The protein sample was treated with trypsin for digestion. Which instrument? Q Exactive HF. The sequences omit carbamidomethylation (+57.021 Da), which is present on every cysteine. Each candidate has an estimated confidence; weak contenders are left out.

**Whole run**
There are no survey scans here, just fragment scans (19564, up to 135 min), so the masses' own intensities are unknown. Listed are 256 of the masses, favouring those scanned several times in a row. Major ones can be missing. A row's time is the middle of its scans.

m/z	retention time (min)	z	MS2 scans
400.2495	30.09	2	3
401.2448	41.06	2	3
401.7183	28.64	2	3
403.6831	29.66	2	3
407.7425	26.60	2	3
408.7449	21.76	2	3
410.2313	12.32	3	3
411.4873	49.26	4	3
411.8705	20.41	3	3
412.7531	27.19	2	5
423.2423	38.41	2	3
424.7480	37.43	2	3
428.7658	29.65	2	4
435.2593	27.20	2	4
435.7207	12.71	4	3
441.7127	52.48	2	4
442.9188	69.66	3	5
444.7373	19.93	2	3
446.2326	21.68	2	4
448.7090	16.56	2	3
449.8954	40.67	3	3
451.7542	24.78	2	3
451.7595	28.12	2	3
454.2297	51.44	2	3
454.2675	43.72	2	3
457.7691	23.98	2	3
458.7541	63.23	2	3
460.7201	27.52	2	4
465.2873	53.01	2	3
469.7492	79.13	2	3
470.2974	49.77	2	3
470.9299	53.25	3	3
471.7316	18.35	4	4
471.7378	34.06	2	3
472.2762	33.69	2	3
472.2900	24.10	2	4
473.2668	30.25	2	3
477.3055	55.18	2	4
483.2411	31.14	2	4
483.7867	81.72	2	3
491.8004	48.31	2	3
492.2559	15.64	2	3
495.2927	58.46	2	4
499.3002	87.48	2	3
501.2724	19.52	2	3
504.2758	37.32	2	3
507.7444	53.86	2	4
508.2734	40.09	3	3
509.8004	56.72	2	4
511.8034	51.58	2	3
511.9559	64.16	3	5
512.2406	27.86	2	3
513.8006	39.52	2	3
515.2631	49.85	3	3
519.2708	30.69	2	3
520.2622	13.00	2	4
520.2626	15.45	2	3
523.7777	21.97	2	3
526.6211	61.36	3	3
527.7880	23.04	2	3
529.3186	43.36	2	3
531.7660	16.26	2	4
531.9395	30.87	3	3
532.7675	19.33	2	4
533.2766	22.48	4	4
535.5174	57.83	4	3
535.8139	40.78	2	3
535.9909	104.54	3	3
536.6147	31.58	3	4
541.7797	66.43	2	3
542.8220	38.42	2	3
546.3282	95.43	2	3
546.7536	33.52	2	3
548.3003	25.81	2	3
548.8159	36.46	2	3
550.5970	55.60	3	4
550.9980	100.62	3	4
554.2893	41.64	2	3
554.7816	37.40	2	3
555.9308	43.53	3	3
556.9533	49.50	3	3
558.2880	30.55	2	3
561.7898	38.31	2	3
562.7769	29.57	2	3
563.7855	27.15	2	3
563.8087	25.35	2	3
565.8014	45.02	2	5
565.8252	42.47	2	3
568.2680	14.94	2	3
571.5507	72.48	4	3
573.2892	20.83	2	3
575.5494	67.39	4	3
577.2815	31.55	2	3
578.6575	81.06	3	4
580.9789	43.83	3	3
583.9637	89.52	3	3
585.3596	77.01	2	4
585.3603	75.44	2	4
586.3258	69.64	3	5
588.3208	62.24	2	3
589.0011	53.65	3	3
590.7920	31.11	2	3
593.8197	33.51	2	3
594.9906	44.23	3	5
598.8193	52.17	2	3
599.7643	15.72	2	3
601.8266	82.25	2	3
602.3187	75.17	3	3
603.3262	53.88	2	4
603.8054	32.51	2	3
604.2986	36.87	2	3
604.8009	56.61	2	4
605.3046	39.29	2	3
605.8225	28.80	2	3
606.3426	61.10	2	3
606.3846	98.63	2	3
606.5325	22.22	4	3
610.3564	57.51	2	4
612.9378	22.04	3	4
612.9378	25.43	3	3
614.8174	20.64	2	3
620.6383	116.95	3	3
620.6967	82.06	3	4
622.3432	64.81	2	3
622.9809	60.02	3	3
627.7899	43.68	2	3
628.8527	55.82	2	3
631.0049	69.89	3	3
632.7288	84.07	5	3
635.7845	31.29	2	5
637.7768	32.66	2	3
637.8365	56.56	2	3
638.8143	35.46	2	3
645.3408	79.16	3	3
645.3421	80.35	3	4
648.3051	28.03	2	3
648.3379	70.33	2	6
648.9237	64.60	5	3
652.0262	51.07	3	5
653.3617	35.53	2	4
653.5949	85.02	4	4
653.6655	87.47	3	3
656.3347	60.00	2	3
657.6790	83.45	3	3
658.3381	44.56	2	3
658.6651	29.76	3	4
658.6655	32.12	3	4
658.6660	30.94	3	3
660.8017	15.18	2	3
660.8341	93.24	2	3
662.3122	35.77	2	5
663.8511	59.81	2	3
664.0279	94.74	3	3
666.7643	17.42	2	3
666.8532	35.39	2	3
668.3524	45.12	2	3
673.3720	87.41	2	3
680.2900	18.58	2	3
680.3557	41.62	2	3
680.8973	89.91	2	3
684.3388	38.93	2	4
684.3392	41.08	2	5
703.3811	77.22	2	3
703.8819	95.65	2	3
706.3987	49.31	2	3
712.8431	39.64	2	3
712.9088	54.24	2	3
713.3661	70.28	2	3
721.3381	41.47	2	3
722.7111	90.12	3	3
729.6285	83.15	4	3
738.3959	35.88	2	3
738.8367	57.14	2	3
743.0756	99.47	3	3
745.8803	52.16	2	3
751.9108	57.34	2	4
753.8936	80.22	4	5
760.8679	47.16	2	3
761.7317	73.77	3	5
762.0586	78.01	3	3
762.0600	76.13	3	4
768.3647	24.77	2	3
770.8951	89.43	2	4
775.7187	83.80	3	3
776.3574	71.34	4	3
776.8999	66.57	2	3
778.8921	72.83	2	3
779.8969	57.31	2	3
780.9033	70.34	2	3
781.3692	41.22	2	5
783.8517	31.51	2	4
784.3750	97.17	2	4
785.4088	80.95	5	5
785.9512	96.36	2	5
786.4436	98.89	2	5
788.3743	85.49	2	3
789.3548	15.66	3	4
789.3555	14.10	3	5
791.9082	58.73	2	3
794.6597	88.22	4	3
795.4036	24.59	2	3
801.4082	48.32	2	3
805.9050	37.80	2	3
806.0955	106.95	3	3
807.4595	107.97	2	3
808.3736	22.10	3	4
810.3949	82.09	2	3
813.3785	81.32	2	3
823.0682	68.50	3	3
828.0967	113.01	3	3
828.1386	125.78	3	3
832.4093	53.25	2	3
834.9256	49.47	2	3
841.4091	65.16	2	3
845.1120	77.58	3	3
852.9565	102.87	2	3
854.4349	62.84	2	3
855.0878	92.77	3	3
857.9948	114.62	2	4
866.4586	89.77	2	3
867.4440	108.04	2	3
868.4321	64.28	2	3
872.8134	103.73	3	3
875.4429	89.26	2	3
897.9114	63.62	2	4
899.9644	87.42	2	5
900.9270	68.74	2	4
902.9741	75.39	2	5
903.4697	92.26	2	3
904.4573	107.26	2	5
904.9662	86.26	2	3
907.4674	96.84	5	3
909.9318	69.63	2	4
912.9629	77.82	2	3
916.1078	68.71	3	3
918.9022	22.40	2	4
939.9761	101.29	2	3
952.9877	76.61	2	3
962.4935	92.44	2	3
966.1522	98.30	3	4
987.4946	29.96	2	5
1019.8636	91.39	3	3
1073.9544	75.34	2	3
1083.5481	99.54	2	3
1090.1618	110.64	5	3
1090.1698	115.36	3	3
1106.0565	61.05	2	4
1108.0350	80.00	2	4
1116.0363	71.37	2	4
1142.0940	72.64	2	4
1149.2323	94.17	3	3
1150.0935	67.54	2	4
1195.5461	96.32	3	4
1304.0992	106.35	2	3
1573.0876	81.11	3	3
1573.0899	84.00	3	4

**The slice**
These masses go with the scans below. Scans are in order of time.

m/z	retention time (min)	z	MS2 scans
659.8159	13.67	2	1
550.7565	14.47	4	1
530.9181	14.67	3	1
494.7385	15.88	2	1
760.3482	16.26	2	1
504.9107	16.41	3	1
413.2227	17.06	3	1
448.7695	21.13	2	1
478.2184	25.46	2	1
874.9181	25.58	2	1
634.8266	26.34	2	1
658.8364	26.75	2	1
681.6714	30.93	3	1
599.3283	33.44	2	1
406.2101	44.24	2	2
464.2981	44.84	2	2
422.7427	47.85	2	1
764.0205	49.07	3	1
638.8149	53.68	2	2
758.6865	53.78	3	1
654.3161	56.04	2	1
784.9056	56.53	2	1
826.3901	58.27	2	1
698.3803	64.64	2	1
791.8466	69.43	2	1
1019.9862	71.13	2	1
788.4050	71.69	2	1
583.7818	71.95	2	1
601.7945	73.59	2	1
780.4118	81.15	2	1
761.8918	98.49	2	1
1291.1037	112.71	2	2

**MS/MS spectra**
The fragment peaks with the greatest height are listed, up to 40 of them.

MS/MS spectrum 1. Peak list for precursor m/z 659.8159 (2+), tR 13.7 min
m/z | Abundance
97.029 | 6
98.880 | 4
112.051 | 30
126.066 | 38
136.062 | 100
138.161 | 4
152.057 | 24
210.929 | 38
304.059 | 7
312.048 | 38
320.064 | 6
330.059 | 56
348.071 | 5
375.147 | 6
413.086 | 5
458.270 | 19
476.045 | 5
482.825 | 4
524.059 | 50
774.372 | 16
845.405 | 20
Labelled peaks:
| m/z | ion |
|---|---|
| 375.147 | b4 |
| 458.270 | y4 |
| 774.372 | y8 |
| 845.405 | y9 |
Match: SSEAVAGGSDPSVR, probability 0.90

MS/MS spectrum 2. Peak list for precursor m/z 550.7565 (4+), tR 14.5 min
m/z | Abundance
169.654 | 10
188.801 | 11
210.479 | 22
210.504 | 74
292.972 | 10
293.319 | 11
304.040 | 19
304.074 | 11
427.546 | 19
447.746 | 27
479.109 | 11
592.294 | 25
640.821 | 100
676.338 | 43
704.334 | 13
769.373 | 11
Labelled peaks:
| m/z | ion |
|---|---|
| 427.546 | y11^3 |
| 447.746 | y7^2 |
| 592.294 | y10^2 |
| 640.821 | y11^2 |
| 676.338 | y12^2 |
Match: GGM(ox)GSGAESVAPSSDSRPEHLR, probability 0.60

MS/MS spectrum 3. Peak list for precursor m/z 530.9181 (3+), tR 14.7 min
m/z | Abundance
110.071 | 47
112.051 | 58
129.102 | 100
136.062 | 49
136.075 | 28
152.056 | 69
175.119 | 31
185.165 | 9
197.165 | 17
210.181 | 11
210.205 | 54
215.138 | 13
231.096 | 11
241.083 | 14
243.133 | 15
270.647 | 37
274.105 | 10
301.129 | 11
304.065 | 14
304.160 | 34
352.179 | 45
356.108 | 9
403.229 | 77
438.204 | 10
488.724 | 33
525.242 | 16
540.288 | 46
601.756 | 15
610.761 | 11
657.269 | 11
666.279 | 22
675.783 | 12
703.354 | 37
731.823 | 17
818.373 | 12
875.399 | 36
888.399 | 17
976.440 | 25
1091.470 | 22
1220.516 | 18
Labelled peaks:
| m/z | ion |
|---|---|
| 110.071 | imm H |
| 136.075 | imm Y |
| 175.119 | y1 |
| 215.138 | int IE-CO |
| 243.133 | int IE |
| 270.647 | y4^2 |
| 274.105 | int DTG |
| 301.129 | int YH |
| 304.160 | y2 |
| 352.179 | y5^2 |
| 403.229 | y3 |
| 438.204 | y7^2 |
| 488.724 | y8^2 |
| 525.242 | parent-NH3^3 |
| 540.288 | y4 |
| 601.756 | y10-H2O^2 |
| 610.761 | y10^2 |
| 666.279 | y11-H2O^2 |
| 703.354 | y5 |
| 731.823 | y12^2 |
| 818.373 | y6 |
| 875.399 | y7 |
| 888.399 | b8 |
| 976.440 | y8 |
| 1091.470 | y9 |
| 1220.516 | y10 |
Match: KIEEDTGDYHVER, probability 0.99

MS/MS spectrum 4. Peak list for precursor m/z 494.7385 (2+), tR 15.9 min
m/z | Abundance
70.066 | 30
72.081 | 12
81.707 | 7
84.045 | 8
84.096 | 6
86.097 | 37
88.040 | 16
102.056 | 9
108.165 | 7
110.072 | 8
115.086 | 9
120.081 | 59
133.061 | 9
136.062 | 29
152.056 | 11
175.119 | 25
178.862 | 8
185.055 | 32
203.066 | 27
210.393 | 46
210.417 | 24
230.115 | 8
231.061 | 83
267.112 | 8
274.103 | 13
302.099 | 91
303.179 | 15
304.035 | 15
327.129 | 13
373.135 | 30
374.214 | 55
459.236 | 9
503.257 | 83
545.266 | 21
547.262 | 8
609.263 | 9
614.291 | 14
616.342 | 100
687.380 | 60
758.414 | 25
Labelled peaks:
| m/z | ion |
|---|---|
| 84.045 | imm E-H2O |
| 86.097 | imm L/I |
| 88.040 | a1 |
| 102.056 | imm E |
| 175.119 | y1 |
| 203.066 | a2 |
| 231.061 | b2 |
| 274.103 | a3 |
| 302.099 | b3 |
| 303.179 | y3 |
| 373.135 | b4 |
| 374.214 | y4 |
| 503.257 | y5 |
| 616.342 | y6 |
| 687.380 | y7 |
| 758.414 | y8 |
Match: DDAALEAGAR, probability 0.99

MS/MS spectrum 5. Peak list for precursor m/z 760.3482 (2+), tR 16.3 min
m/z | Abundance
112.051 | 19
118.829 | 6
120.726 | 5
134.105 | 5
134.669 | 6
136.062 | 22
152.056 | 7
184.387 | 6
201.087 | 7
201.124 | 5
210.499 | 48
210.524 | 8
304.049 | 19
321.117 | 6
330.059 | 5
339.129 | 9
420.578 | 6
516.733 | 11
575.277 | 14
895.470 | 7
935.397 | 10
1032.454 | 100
Labelled peaks:
| m/z | ion |
|---|---|
| 201.087 | b2 |
| 201.124 | int SL |
| 516.733 | y10^2 |
| 575.277 | y5 |
| 935.397 | y9 |
| 1032.454 | y10 |
Match: EASSLPSSGEPESSR, probability 0.90

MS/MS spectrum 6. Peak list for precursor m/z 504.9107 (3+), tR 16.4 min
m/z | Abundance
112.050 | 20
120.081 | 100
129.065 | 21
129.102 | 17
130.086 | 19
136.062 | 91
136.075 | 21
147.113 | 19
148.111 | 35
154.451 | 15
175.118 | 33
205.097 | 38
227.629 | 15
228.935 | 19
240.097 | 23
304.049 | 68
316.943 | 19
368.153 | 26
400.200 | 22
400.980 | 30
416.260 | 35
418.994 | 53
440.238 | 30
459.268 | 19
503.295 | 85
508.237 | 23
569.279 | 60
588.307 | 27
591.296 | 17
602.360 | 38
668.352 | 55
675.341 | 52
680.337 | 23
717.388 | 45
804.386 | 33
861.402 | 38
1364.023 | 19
Labelled peaks:
| m/z | ion |
|---|---|
| 175.118 | y1 |
| 240.097 | b2-NH3 |
| 368.153 | b3-NH3 |
| 440.238 | y3 |
| 508.237 | y8^2 |
| 569.279 | y4 |
| 668.352 | y5 |
| 680.337 | b6-H2O |
Match: QQQLEAM(ox)VEQHR, probability 0.90

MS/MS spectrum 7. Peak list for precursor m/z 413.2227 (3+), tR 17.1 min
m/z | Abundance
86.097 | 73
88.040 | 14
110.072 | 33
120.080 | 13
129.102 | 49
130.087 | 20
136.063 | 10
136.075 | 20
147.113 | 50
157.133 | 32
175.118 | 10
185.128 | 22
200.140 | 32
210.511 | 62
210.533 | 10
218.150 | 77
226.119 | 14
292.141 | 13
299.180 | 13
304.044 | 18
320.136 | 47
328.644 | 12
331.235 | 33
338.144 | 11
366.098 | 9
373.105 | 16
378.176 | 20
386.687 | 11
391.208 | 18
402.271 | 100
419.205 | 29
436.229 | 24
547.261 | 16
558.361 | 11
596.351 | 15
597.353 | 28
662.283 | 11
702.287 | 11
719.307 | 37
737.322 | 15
Labelled peaks:
| m/z | ion |
|---|---|
| 86.097 | imm L/I |
| 88.040 | imm D |
| 110.072 | imm H |
| 129.102 | y1-H2O |
| 130.087 | y1-NH3 |
| 147.113 | y1 |
| 157.133 | int AL-CO |
| 185.128 | int AL |
| 200.140 | y2-H2O |
| 218.150 | y2 |
| 320.136 | b3-H2O |
| 331.235 | y3 |
| 338.144 | b3 |
| 402.271 | y4 |
| 419.205 | b4-H2O |
| 436.229 | int AHVQ |
| 547.261 | b5-H2O |
| 558.361 | y6 |
| 662.283 | b6-H2O |
| 719.307 | b7-H2O |
| 737.322 | b7 |
Match: EAHVQDGVALAK, probability 0.99

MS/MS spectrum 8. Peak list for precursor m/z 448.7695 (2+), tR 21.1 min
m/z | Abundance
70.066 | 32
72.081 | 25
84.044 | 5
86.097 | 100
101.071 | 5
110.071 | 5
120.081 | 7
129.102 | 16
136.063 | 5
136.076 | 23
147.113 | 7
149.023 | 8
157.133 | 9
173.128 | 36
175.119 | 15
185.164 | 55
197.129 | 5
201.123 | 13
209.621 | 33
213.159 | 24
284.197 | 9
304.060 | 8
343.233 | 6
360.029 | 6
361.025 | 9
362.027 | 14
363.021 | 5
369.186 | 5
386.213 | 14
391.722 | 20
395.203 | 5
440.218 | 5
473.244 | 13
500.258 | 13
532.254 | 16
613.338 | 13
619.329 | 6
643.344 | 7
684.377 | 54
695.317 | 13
Labelled peaks:
| m/z | ion |
|---|---|
| 70.066 | imm P |
| 72.081 | imm V |
| 86.097 | imm L/I |
| 175.119 | y1 |
| 185.164 | a2 |
| 213.159 | b2 |
| 284.197 | b3 |
| 369.186 | y3-NH3 |
| 386.213 | y3 |
| 500.258 | y4 |
| 613.338 | y5 |
| 684.377 | y6 |
Match: IVALNPNR, probability 0.99

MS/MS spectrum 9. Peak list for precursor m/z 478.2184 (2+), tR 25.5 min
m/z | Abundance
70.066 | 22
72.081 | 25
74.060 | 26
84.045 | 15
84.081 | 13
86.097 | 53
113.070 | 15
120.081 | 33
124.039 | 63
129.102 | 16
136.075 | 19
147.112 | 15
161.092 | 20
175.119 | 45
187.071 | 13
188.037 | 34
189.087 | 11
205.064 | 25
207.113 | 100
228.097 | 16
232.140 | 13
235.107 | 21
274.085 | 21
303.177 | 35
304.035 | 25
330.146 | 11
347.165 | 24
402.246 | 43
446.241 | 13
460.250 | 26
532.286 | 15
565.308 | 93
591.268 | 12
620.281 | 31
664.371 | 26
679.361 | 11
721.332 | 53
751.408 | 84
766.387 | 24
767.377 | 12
Labelled peaks:
| m/z | ion |
|---|---|
| 74.060 | imm T |
| 86.097 | imm L/I |
| 120.081 | imm F |
| 175.119 | y1 |
| 207.113 | a2 |
| 235.107 | b2 |
| 330.146 | y3-NH3 |
| 347.165 | y3 |
| 460.250 | y4 |
| 591.268 | b5-H2O |
| 620.281 | y5 |
| 721.332 | y6 |
Match: SFTCLGDR, probability 0.99

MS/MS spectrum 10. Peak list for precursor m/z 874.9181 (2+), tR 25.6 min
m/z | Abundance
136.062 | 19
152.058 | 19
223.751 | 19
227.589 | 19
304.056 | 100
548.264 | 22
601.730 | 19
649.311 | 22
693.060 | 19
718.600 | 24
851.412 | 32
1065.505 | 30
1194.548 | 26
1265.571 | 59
Labelled peaks:
| m/z | ion |
|---|---|
| 548.264 | y6 |
| 649.311 | y7 |
| 851.412 | y9 |
| 1065.505 | y11 |
| 1194.548 | y12 |
| 1265.571 | y13 |
Match: LGGGQAAEDVTTTASGEGK, probability 0.90

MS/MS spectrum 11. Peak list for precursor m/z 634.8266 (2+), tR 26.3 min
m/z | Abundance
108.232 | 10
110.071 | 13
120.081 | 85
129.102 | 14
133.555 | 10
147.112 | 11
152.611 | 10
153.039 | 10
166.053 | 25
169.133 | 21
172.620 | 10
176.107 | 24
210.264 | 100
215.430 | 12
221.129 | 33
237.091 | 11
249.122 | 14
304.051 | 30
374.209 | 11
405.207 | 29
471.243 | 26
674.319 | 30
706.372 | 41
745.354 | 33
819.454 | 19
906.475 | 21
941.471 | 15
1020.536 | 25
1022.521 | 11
Labelled peaks:
| m/z | ion |
|---|---|
| 120.081 | imm F |
| 129.102 | y1-H2O |
| 147.112 | y1 |
| 221.129 | a2 |
| 249.122 | b2 |
| 405.207 | y4 |
| 706.372 | y7 |
| 819.454 | y8 |
| 906.475 | y9 |
| 1020.536 | y10 |
Match: FTNSLTTVGSNK, probability 0.99

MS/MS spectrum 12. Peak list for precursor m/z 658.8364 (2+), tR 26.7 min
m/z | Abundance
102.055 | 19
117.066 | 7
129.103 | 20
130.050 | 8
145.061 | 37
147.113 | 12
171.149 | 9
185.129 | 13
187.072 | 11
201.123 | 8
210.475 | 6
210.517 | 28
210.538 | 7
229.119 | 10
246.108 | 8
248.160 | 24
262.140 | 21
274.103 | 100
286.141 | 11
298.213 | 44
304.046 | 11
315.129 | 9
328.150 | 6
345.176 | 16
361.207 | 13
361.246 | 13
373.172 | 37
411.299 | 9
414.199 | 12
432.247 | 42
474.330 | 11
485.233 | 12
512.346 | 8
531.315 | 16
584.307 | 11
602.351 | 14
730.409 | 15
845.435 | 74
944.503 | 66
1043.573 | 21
Labelled peaks:
| m/z | ion |
|---|---|
| 102.055 | imm E |
| 117.066 | a2 |
| 129.103 | y1-H2O |
| 145.061 | b2 |
| 147.113 | y1 |
| 187.072 | int GE |
| 201.123 | int EV-CO |
| 229.119 | int EV |
| 246.108 | a3 |
| 262.140 | y2 |
| 274.103 | b3 |
| 286.141 | int GEV |
| 315.129 | int DQA |
| 345.176 | a4 |
| 361.207 | y3 |
| 373.172 | b4 |
| 414.199 | int VDQA |
| 432.247 | y4 |
| 531.315 | y5 |
| 602.351 | y6 |
| 730.409 | y7 |
| 845.435 | y8 |
| 944.503 | y9 |
| 1043.573 | y10 |
Match: SGEVVDQAVAVDK, probability 0.99

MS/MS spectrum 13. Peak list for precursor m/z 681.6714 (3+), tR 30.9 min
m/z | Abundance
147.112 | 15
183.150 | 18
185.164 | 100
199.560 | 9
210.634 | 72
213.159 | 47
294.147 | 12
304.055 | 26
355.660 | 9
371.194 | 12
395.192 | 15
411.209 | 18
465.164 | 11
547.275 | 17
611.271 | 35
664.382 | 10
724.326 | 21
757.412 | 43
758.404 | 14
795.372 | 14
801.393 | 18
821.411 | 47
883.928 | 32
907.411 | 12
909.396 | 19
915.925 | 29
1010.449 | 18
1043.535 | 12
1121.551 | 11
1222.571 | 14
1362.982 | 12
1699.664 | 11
Labelled peaks:
| m/z | ion |
|---|---|
| 147.112 | y1 |
| 185.164 | a2 |
| 213.159 | b2 |
| 294.147 | y2 |
| 371.194 | int LEQ |
| 395.192 | y3 |
| 411.209 | y7^2 |
| 465.164 | int TDTM(ox) |
| 547.275 | y5-CH4SO |
| 611.271 | y5 |
| 757.412 | y7-CH4SO |
| 758.404 | b14-H2O^2 |
| 821.411 | y7 |
| 883.928 | y16-CH4SO^2 |
| 907.411 | y16-NH3^2 |
| 915.925 | y16^2 |
| 1043.535 | y10-CH4SO |
| 1121.551 | b10 |
| 1222.571 | y11 |
Match: IVLEQTHDANTPITDTM(ox)K, probability 0.90

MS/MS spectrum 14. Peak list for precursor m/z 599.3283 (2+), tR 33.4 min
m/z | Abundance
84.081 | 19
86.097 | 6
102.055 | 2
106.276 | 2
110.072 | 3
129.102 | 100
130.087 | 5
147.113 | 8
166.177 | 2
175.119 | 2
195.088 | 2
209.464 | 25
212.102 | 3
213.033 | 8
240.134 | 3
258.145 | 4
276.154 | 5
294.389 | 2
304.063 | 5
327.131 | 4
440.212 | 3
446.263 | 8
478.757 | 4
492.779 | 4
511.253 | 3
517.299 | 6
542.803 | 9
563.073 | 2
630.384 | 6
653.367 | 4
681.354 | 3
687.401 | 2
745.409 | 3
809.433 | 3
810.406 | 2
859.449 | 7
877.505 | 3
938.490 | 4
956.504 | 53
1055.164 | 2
Labelled peaks: -
Match: unknown

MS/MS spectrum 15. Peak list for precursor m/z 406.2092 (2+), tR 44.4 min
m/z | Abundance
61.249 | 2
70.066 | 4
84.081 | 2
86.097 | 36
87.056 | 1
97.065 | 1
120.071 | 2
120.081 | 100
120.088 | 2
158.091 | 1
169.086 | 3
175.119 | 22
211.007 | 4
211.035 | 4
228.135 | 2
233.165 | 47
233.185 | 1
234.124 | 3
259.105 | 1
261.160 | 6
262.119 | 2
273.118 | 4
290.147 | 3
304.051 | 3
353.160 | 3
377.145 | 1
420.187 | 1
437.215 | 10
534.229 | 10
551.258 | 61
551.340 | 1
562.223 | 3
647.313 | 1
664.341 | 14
Labelled peaks: -
Match: not identified

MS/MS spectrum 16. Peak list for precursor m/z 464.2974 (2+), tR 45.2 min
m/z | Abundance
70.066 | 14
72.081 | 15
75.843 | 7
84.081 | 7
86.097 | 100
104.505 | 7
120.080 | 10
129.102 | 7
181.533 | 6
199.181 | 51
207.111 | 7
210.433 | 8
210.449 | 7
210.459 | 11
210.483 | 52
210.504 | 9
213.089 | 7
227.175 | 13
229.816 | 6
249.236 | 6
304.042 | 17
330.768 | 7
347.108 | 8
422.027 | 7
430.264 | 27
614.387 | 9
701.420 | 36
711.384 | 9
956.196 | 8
Labelled peaks:
| m/z | ion |
|---|---|
| 70.066 | imm P |
| 72.081 | imm V |
| 84.081 | imm K-NH3 |
| 86.097 | imm L/I |
| 129.102 | y1-H2O |
| 199.181 | a2 |
| 227.175 | b2 |
| 430.264 | y4 |
| 614.387 | y6 |
| 701.420 | y7 |
Match: LLSALPSVK, probability 0.90

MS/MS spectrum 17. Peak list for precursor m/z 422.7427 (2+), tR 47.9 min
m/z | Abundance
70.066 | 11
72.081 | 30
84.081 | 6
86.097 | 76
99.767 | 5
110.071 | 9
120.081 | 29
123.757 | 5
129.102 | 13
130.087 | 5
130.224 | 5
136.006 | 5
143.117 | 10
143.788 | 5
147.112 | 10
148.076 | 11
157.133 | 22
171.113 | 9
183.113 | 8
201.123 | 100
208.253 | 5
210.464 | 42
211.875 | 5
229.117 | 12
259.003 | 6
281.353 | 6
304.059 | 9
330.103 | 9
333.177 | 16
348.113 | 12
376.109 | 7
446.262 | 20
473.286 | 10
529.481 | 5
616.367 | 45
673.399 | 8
Labelled peaks:
| m/z | ion |
|---|---|
| 84.081 | imm K-NH3 |
| 86.097 | imm L/I |
| 129.102 | y1-H2O |
| 130.087 | y1-NH3 |
| 143.117 | int LG-CO |
| 147.112 | y1 |
| 171.113 | int LG |
| 201.123 | a2 |
| 229.117 | b2 |
| 333.177 | y3 |
| 446.262 | y4 |
| 616.367 | y6 |
Match: DLGLLGEK, probability 0.95

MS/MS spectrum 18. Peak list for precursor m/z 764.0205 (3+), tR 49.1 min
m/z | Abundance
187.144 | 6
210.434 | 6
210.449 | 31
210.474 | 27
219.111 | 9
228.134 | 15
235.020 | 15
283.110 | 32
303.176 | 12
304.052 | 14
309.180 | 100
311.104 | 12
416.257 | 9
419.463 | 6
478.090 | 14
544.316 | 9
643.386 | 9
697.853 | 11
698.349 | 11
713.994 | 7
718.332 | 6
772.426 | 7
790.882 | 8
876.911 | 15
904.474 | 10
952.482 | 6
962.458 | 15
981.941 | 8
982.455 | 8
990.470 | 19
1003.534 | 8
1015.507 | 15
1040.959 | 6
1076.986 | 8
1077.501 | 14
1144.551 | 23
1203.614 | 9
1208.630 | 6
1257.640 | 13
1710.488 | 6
Labelled peaks:
| m/z | ion |
|---|---|
| 228.134 | int GGL |
| 283.110 | a2 |
| 303.176 | y3 |
| 311.104 | b2 |
| 416.257 | y4 |
| 544.316 | y5 |
| 643.386 | y6 |
| 697.853 | y12^2 |
| 698.349 | y12^2 13C |
| 772.426 | y7 |
| 790.882 | y14^2 |
| 876.911 | y16^2 |
| 990.470 | y19^2 |
| 1015.507 | y9 |
| 1144.551 | y10 |
| 1257.640 | y11 |
Match: M(ox)YGGLGDGEHLENEEVQIAGR, probability 0.99

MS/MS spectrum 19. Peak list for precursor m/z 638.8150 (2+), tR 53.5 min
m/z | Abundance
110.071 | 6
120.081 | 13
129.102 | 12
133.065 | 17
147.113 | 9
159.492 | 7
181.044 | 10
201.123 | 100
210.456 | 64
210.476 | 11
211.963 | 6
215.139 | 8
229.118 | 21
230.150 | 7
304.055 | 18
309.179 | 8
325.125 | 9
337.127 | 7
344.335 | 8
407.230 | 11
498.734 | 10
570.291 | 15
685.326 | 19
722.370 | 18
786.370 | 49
Labelled peaks: -
Match: not identified

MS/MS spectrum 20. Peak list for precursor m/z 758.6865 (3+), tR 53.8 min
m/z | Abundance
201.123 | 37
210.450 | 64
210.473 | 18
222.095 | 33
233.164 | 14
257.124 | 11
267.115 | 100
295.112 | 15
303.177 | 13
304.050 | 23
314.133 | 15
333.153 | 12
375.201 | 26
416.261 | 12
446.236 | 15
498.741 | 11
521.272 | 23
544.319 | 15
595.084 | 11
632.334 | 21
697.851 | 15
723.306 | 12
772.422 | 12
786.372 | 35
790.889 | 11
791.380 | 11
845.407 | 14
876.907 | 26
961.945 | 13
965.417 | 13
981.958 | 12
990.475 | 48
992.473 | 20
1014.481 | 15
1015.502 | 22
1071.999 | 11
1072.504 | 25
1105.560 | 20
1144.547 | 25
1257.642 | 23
Relative to scan 18, this peptide measures about 16.00 Da lighter. Recurring here: scan 18's y7, y9, y10, y11, y12^2, y14^2, y16^2 and y19^2.
Labelled peaks:
| m/z | ion |
|---|---|
| 267.115 | a2 |
| 295.112 | b2 |
| 303.177 | y3 |
| 416.261 | y4 |
| 544.319 | y5 |
| 697.851 | y12^2 |
| 772.422 | y7 |
| 790.889 | y14^2 |
| 876.907 | y16^2 |
| 961.945 | y18^2 |
| 981.958 | y19-NH3^2 |
| 990.475 | y19^2 |
| 1015.502 | y9 |
| 1071.999 | y20^2 |
| 1072.504 | y20^2 13C |
| 1144.547 | y10 |
| 1257.642 | y11 |
Match: MYGGLGDGEHLENEEVQIAGR, probability 0.99

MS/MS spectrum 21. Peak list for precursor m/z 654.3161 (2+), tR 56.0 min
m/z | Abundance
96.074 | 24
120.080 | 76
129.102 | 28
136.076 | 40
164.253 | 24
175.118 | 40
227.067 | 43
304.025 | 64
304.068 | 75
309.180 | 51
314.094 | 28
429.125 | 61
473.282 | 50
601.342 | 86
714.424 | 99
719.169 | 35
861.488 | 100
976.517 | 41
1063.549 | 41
Labelled peaks:
| m/z | ion |
|---|---|
| 120.080 | imm F |
| 175.118 | y1 |
| 227.067 | b2-H2O |
| 314.094 | b3-H2O |
| 429.125 | b4-H2O |
| 473.282 | y4 |
| 601.342 | y5 |
| 714.424 | y6 |
| 861.488 | y7 |
| 976.517 | y8 |
| 1063.549 | y9 |
Match: EDSDFLQNAIR, probability 0.99

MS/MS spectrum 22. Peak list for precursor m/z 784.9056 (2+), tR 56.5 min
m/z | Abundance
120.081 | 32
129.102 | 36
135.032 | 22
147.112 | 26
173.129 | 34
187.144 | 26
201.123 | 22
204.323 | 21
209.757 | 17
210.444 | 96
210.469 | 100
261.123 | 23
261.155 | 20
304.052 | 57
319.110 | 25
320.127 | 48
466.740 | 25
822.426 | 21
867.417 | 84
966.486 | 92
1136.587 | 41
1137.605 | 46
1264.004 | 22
Labelled peaks:
| m/z | ion |
|---|---|
| 129.102 | y1-H2O |
| 147.112 | y1 |
| 261.155 | y2 |
| 320.127 | b3 |
| 867.417 | y8 |
| 966.486 | y9 |
| 1136.587 | y11 |
Match: ATM(ox)LGIVGAVSEYNK, probability 0.90

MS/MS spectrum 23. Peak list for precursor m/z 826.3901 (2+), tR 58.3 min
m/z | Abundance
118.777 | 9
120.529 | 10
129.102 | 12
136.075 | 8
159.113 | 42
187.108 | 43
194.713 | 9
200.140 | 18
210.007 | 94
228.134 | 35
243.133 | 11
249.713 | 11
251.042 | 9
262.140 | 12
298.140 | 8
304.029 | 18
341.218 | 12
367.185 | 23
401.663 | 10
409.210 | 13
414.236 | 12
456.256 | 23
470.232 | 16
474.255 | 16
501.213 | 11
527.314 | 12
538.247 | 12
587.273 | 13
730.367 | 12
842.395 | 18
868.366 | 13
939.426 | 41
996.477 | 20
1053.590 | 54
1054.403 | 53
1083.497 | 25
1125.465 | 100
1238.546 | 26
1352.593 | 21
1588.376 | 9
Labelled peaks:
| m/z | ion |
|---|---|
| 129.102 | y1-H2O |
| 159.113 | a2 |
| 187.108 | b2 |
| 262.140 | y2 |
| 341.218 | int LNL |
| 409.210 | y3 |
| 414.236 | b4 |
| 527.314 | b5 |
| 538.247 | y4 |
| 868.366 | y7 |
| 1125.465 | y10 |
| 1238.546 | y11 |
| 1352.593 | y12 |
Match: SVLNLADANSEEFDK, probability 0.90

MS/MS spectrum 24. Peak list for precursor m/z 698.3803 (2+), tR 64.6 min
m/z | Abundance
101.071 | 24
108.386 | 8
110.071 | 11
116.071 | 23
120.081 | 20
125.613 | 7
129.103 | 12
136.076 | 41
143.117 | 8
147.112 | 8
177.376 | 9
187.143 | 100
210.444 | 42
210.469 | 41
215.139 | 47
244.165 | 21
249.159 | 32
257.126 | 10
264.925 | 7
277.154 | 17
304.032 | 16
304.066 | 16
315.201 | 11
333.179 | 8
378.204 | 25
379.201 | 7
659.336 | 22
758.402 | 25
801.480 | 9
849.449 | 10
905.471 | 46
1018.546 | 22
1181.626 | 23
Labelled peaks:
| m/z | ion |
|---|---|
| 120.081 | imm F |
| 129.103 | y1-H2O |
| 136.076 | imm Y |
| 147.112 | y1 |
| 187.143 | a2 |
| 215.139 | b2 |
| 244.165 | y2 |
| 249.159 | int IY-CO |
| 277.154 | int IY |
| 315.201 | y3 |
| 378.204 | b3 |
| 659.336 | y6 |
| 758.402 | y7 |
| 905.471 | y8 |
| 1018.546 | y9 |
| 1181.626 | y10 |
Match: TIYLFVENTAPK, probability 0.99

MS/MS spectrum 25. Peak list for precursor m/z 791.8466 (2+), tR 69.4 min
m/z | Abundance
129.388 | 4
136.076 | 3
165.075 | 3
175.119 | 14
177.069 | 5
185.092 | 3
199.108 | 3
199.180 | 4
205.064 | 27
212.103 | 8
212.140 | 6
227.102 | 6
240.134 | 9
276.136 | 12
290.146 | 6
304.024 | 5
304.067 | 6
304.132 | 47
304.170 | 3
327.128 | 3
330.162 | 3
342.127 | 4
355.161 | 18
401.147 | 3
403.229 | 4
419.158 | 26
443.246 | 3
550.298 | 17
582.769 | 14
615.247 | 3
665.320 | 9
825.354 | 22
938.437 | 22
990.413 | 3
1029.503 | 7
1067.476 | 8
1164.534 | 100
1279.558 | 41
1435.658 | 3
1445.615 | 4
Labelled peaks:
| m/z | ion |
|---|---|
| 175.119 | y1 |
| 177.069 | a2 |
| 199.108 | int PE-CO |
| 205.064 | b2 |
| 227.102 | int PE |
| 240.134 | b3-CH4SO |
| 276.136 | a3 |
| 290.146 | y2 |
| 304.132 | b3 |
| 342.127 | int DPE |
| 355.161 | b4-CH4SO |
| 401.147 | b4-H2O |
| 403.229 | y3 |
| 419.158 | b4 |
| 550.298 | y4 |
| 582.769 | y9^2 |
| 615.247 | int PELCD |
| 665.320 | y5 |
| 825.354 | y6 |
| 938.437 | y7 |
| 1067.476 | y8 |
| 1164.534 | y9 |
| 1279.558 | y10 |
| 1435.658 | y12 |
Match: M(ox)GVDPELCDFIDR, probability 0.99

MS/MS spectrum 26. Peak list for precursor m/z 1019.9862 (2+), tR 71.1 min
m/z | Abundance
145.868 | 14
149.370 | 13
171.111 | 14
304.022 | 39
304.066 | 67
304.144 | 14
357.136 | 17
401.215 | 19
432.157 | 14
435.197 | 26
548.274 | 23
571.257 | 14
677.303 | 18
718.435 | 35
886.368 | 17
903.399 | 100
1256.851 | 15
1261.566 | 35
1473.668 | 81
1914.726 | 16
Labelled peaks:
| m/z | ion |
|---|---|
| 171.111 | b2 |
| 357.136 | int PDGS |
| 548.274 | y5 |
| 677.303 | y6 |
| 886.368 | y8-NH3 |
| 903.399 | y8 |
| 1261.566 | y12 |
| 1473.668 | y14 |
Match: LGFFTPDGSTLPEEADNTK, probability 0.90

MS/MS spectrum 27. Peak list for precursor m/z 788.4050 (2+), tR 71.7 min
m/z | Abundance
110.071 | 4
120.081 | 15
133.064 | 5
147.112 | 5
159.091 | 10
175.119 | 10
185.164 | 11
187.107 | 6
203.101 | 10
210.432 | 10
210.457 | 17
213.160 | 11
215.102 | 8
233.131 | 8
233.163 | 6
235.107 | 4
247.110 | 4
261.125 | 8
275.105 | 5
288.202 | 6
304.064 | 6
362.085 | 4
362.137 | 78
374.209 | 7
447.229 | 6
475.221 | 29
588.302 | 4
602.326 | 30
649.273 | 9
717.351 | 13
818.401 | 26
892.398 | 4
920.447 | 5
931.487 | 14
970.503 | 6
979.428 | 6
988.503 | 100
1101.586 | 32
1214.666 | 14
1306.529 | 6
Labelled peaks:
| m/z | ion |
|---|---|
| 175.119 | y1 |
| 187.107 | a2 |
| 215.102 | b2 |
| 233.131 | int M(ox)L-CO |
| 247.110 | int VM(ox) |
| 261.125 | int M(ox)L |
| 288.202 | y2 |
| 362.137 | b3 |
| 374.209 | int M(ox)LL |
| 447.229 | a4 |
| 475.221 | b4 |
| 588.302 | b5 |
| 602.326 | y5 |
| 717.351 | y6 |
| 818.401 | y7 |
| 931.487 | y8 |
| 988.503 | y9 |
| 1101.586 | y10 |
| 1214.666 | y11 |
Match: DVM(ox)LLGLTDGQEIR, probability 0.99

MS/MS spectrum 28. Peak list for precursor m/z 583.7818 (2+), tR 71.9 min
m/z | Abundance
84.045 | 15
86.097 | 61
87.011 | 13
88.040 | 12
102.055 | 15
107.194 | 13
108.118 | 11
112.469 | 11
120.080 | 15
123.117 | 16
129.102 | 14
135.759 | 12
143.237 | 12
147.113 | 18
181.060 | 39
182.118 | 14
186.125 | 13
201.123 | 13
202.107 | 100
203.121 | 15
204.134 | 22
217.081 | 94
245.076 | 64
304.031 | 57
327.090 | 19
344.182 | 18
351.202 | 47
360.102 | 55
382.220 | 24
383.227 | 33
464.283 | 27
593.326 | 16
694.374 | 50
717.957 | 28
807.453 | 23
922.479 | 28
Labelled peaks:
| m/z | ion |
|---|---|
| 84.045 | imm E-H2O |
| 86.097 | imm L/I |
| 88.040 | a1 |
| 102.055 | imm E |
| 120.080 | imm F |
| 129.102 | y1-H2O |
| 147.113 | y1 |
| 204.134 | y2 |
| 217.081 | a2 |
| 245.076 | b2 |
| 344.182 | int LTE |
| 351.202 | y3 |
| 360.102 | b3 |
| 464.283 | y4 |
| 593.326 | y5 |
| 694.374 | y6 |
| 807.453 | y7 |
| 922.479 | y8 |
Match: DEDLTELFGK, probability 0.99

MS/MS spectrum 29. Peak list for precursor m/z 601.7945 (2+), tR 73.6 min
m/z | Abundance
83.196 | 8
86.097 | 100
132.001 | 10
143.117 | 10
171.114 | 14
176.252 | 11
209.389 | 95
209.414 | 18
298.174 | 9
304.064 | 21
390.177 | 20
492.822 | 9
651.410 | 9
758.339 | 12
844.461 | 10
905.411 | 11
Labelled peaks:
| m/z | ion |
|---|---|
| 298.174 | b3 |
| 905.411 | y7 |
Match: VPTDREDSQR, probability 0.60

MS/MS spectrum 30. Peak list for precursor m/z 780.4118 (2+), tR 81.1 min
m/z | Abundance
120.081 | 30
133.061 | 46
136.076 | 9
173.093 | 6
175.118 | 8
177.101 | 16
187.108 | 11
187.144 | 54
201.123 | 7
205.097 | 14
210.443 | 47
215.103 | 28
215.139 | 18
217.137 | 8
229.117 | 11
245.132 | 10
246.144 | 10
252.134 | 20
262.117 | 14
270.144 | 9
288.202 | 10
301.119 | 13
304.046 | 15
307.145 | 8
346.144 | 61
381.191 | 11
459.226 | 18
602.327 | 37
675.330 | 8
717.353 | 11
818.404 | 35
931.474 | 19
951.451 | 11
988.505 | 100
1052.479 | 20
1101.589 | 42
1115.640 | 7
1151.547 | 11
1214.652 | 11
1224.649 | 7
Relative to scan 27, the neutral mass is about 15.99 Da lighter. Shared peaks include scan 27's y1, y2, y5, y6, y7, y8, y9 and y10. Moved by the same mass: that scan's b3 to 346.144, b4 to 459.226.
Labelled peaks:
| m/z | ion |
|---|---|
| 175.118 | y1 |
| 187.108 | a2 |
| 187.144 | int LT-CO |
| 215.103 | b2 |
| 215.139 | int LT |
| 217.137 | int ML-CO |
| 245.132 | int ML |
| 288.202 | y2 |
| 346.144 | b3 |
| 459.226 | b4 |
| 602.327 | y5 |
| 717.353 | y6 |
| 818.404 | y7 |
| 931.474 | y8 |
| 988.505 | y9 |
| 1101.589 | y10 |
Match: DVMLLGLTDGQEIR, probability 0.99

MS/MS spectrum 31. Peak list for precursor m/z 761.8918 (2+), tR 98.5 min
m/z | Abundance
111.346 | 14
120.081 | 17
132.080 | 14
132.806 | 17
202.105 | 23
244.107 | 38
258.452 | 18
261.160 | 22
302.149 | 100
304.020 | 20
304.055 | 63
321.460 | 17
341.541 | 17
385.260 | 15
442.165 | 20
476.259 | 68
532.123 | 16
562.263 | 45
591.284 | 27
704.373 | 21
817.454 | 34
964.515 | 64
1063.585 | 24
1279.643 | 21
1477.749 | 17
Labelled peaks:
| m/z | ion |
|---|---|
| 120.081 | imm F |
| 244.107 | b2 |
| 261.160 | int FL |
| 302.149 | int GFP |
| 442.165 | b4-H2O |
| 476.259 | y4 |
| 591.284 | y5 |
| 704.373 | y6 |
| 817.454 | y7 |
| 964.515 | y8 |
| 1063.585 | y9 |
| 1279.643 | y11 |
Match: GWSEVFLIDGFPR, probability 0.99

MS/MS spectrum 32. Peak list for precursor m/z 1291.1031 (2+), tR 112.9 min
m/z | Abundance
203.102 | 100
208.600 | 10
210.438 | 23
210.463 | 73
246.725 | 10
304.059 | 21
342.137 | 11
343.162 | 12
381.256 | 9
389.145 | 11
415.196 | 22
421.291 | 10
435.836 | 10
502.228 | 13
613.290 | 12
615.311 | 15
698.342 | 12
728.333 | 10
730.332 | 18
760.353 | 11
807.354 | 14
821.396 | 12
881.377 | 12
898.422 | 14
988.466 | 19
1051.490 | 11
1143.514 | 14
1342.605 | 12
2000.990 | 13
Labelled peaks: -
Match: unidentified

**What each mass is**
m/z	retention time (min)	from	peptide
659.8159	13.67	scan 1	SSEAVAGGSDPSVR
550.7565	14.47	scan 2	GGM(ox)GSGAESVAPSSDSRPEHLR (uncertain)
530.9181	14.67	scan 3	KIEEDTGDYHVER
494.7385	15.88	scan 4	DDAALEAGAR
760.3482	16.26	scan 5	EASSLPSSGEPESSR
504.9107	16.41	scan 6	QQQLEAM(ox)VEQHR
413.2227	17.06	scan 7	EAHVQDGVALAK
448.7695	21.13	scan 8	IVALNPNR
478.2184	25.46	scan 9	SFTCLGDR
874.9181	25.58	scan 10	LGGGQAAEDVTTTASGEGK
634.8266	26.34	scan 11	FTNSLTTVGSNK
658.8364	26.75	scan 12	SGEVVDQAVAVDK
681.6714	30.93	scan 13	IVLEQTHDANTPITDTM(ox)K
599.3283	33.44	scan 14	unassigned
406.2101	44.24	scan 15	unassigned
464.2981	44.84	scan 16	LLSALPSVK
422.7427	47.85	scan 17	DLGLLGEK
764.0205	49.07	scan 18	M(ox)YGGLGDGEHLENEEVQIAGR
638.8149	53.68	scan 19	unassigned
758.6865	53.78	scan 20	MYGGLGDGEHLENEEVQIAGR
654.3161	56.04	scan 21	EDSDFLQNAIR
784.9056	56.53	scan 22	ATM(ox)LGIVGAVSEYNK
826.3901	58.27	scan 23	SVLNLADANSEEFDK
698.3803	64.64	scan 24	TIYLFVENTAPK
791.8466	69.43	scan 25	M(ox)GVDPELCDFIDR
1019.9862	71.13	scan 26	LGFFTPDGSTLPEEADNTK
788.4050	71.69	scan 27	DVM(ox)LLGLTDGQEIR
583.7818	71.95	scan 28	DEDLTELFGK
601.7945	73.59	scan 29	VPTDREDSQR (uncertain)
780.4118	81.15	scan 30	DVMLLGLTDGQEIR
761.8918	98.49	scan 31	GWSEVFLIDGFPR
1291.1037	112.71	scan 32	unassigned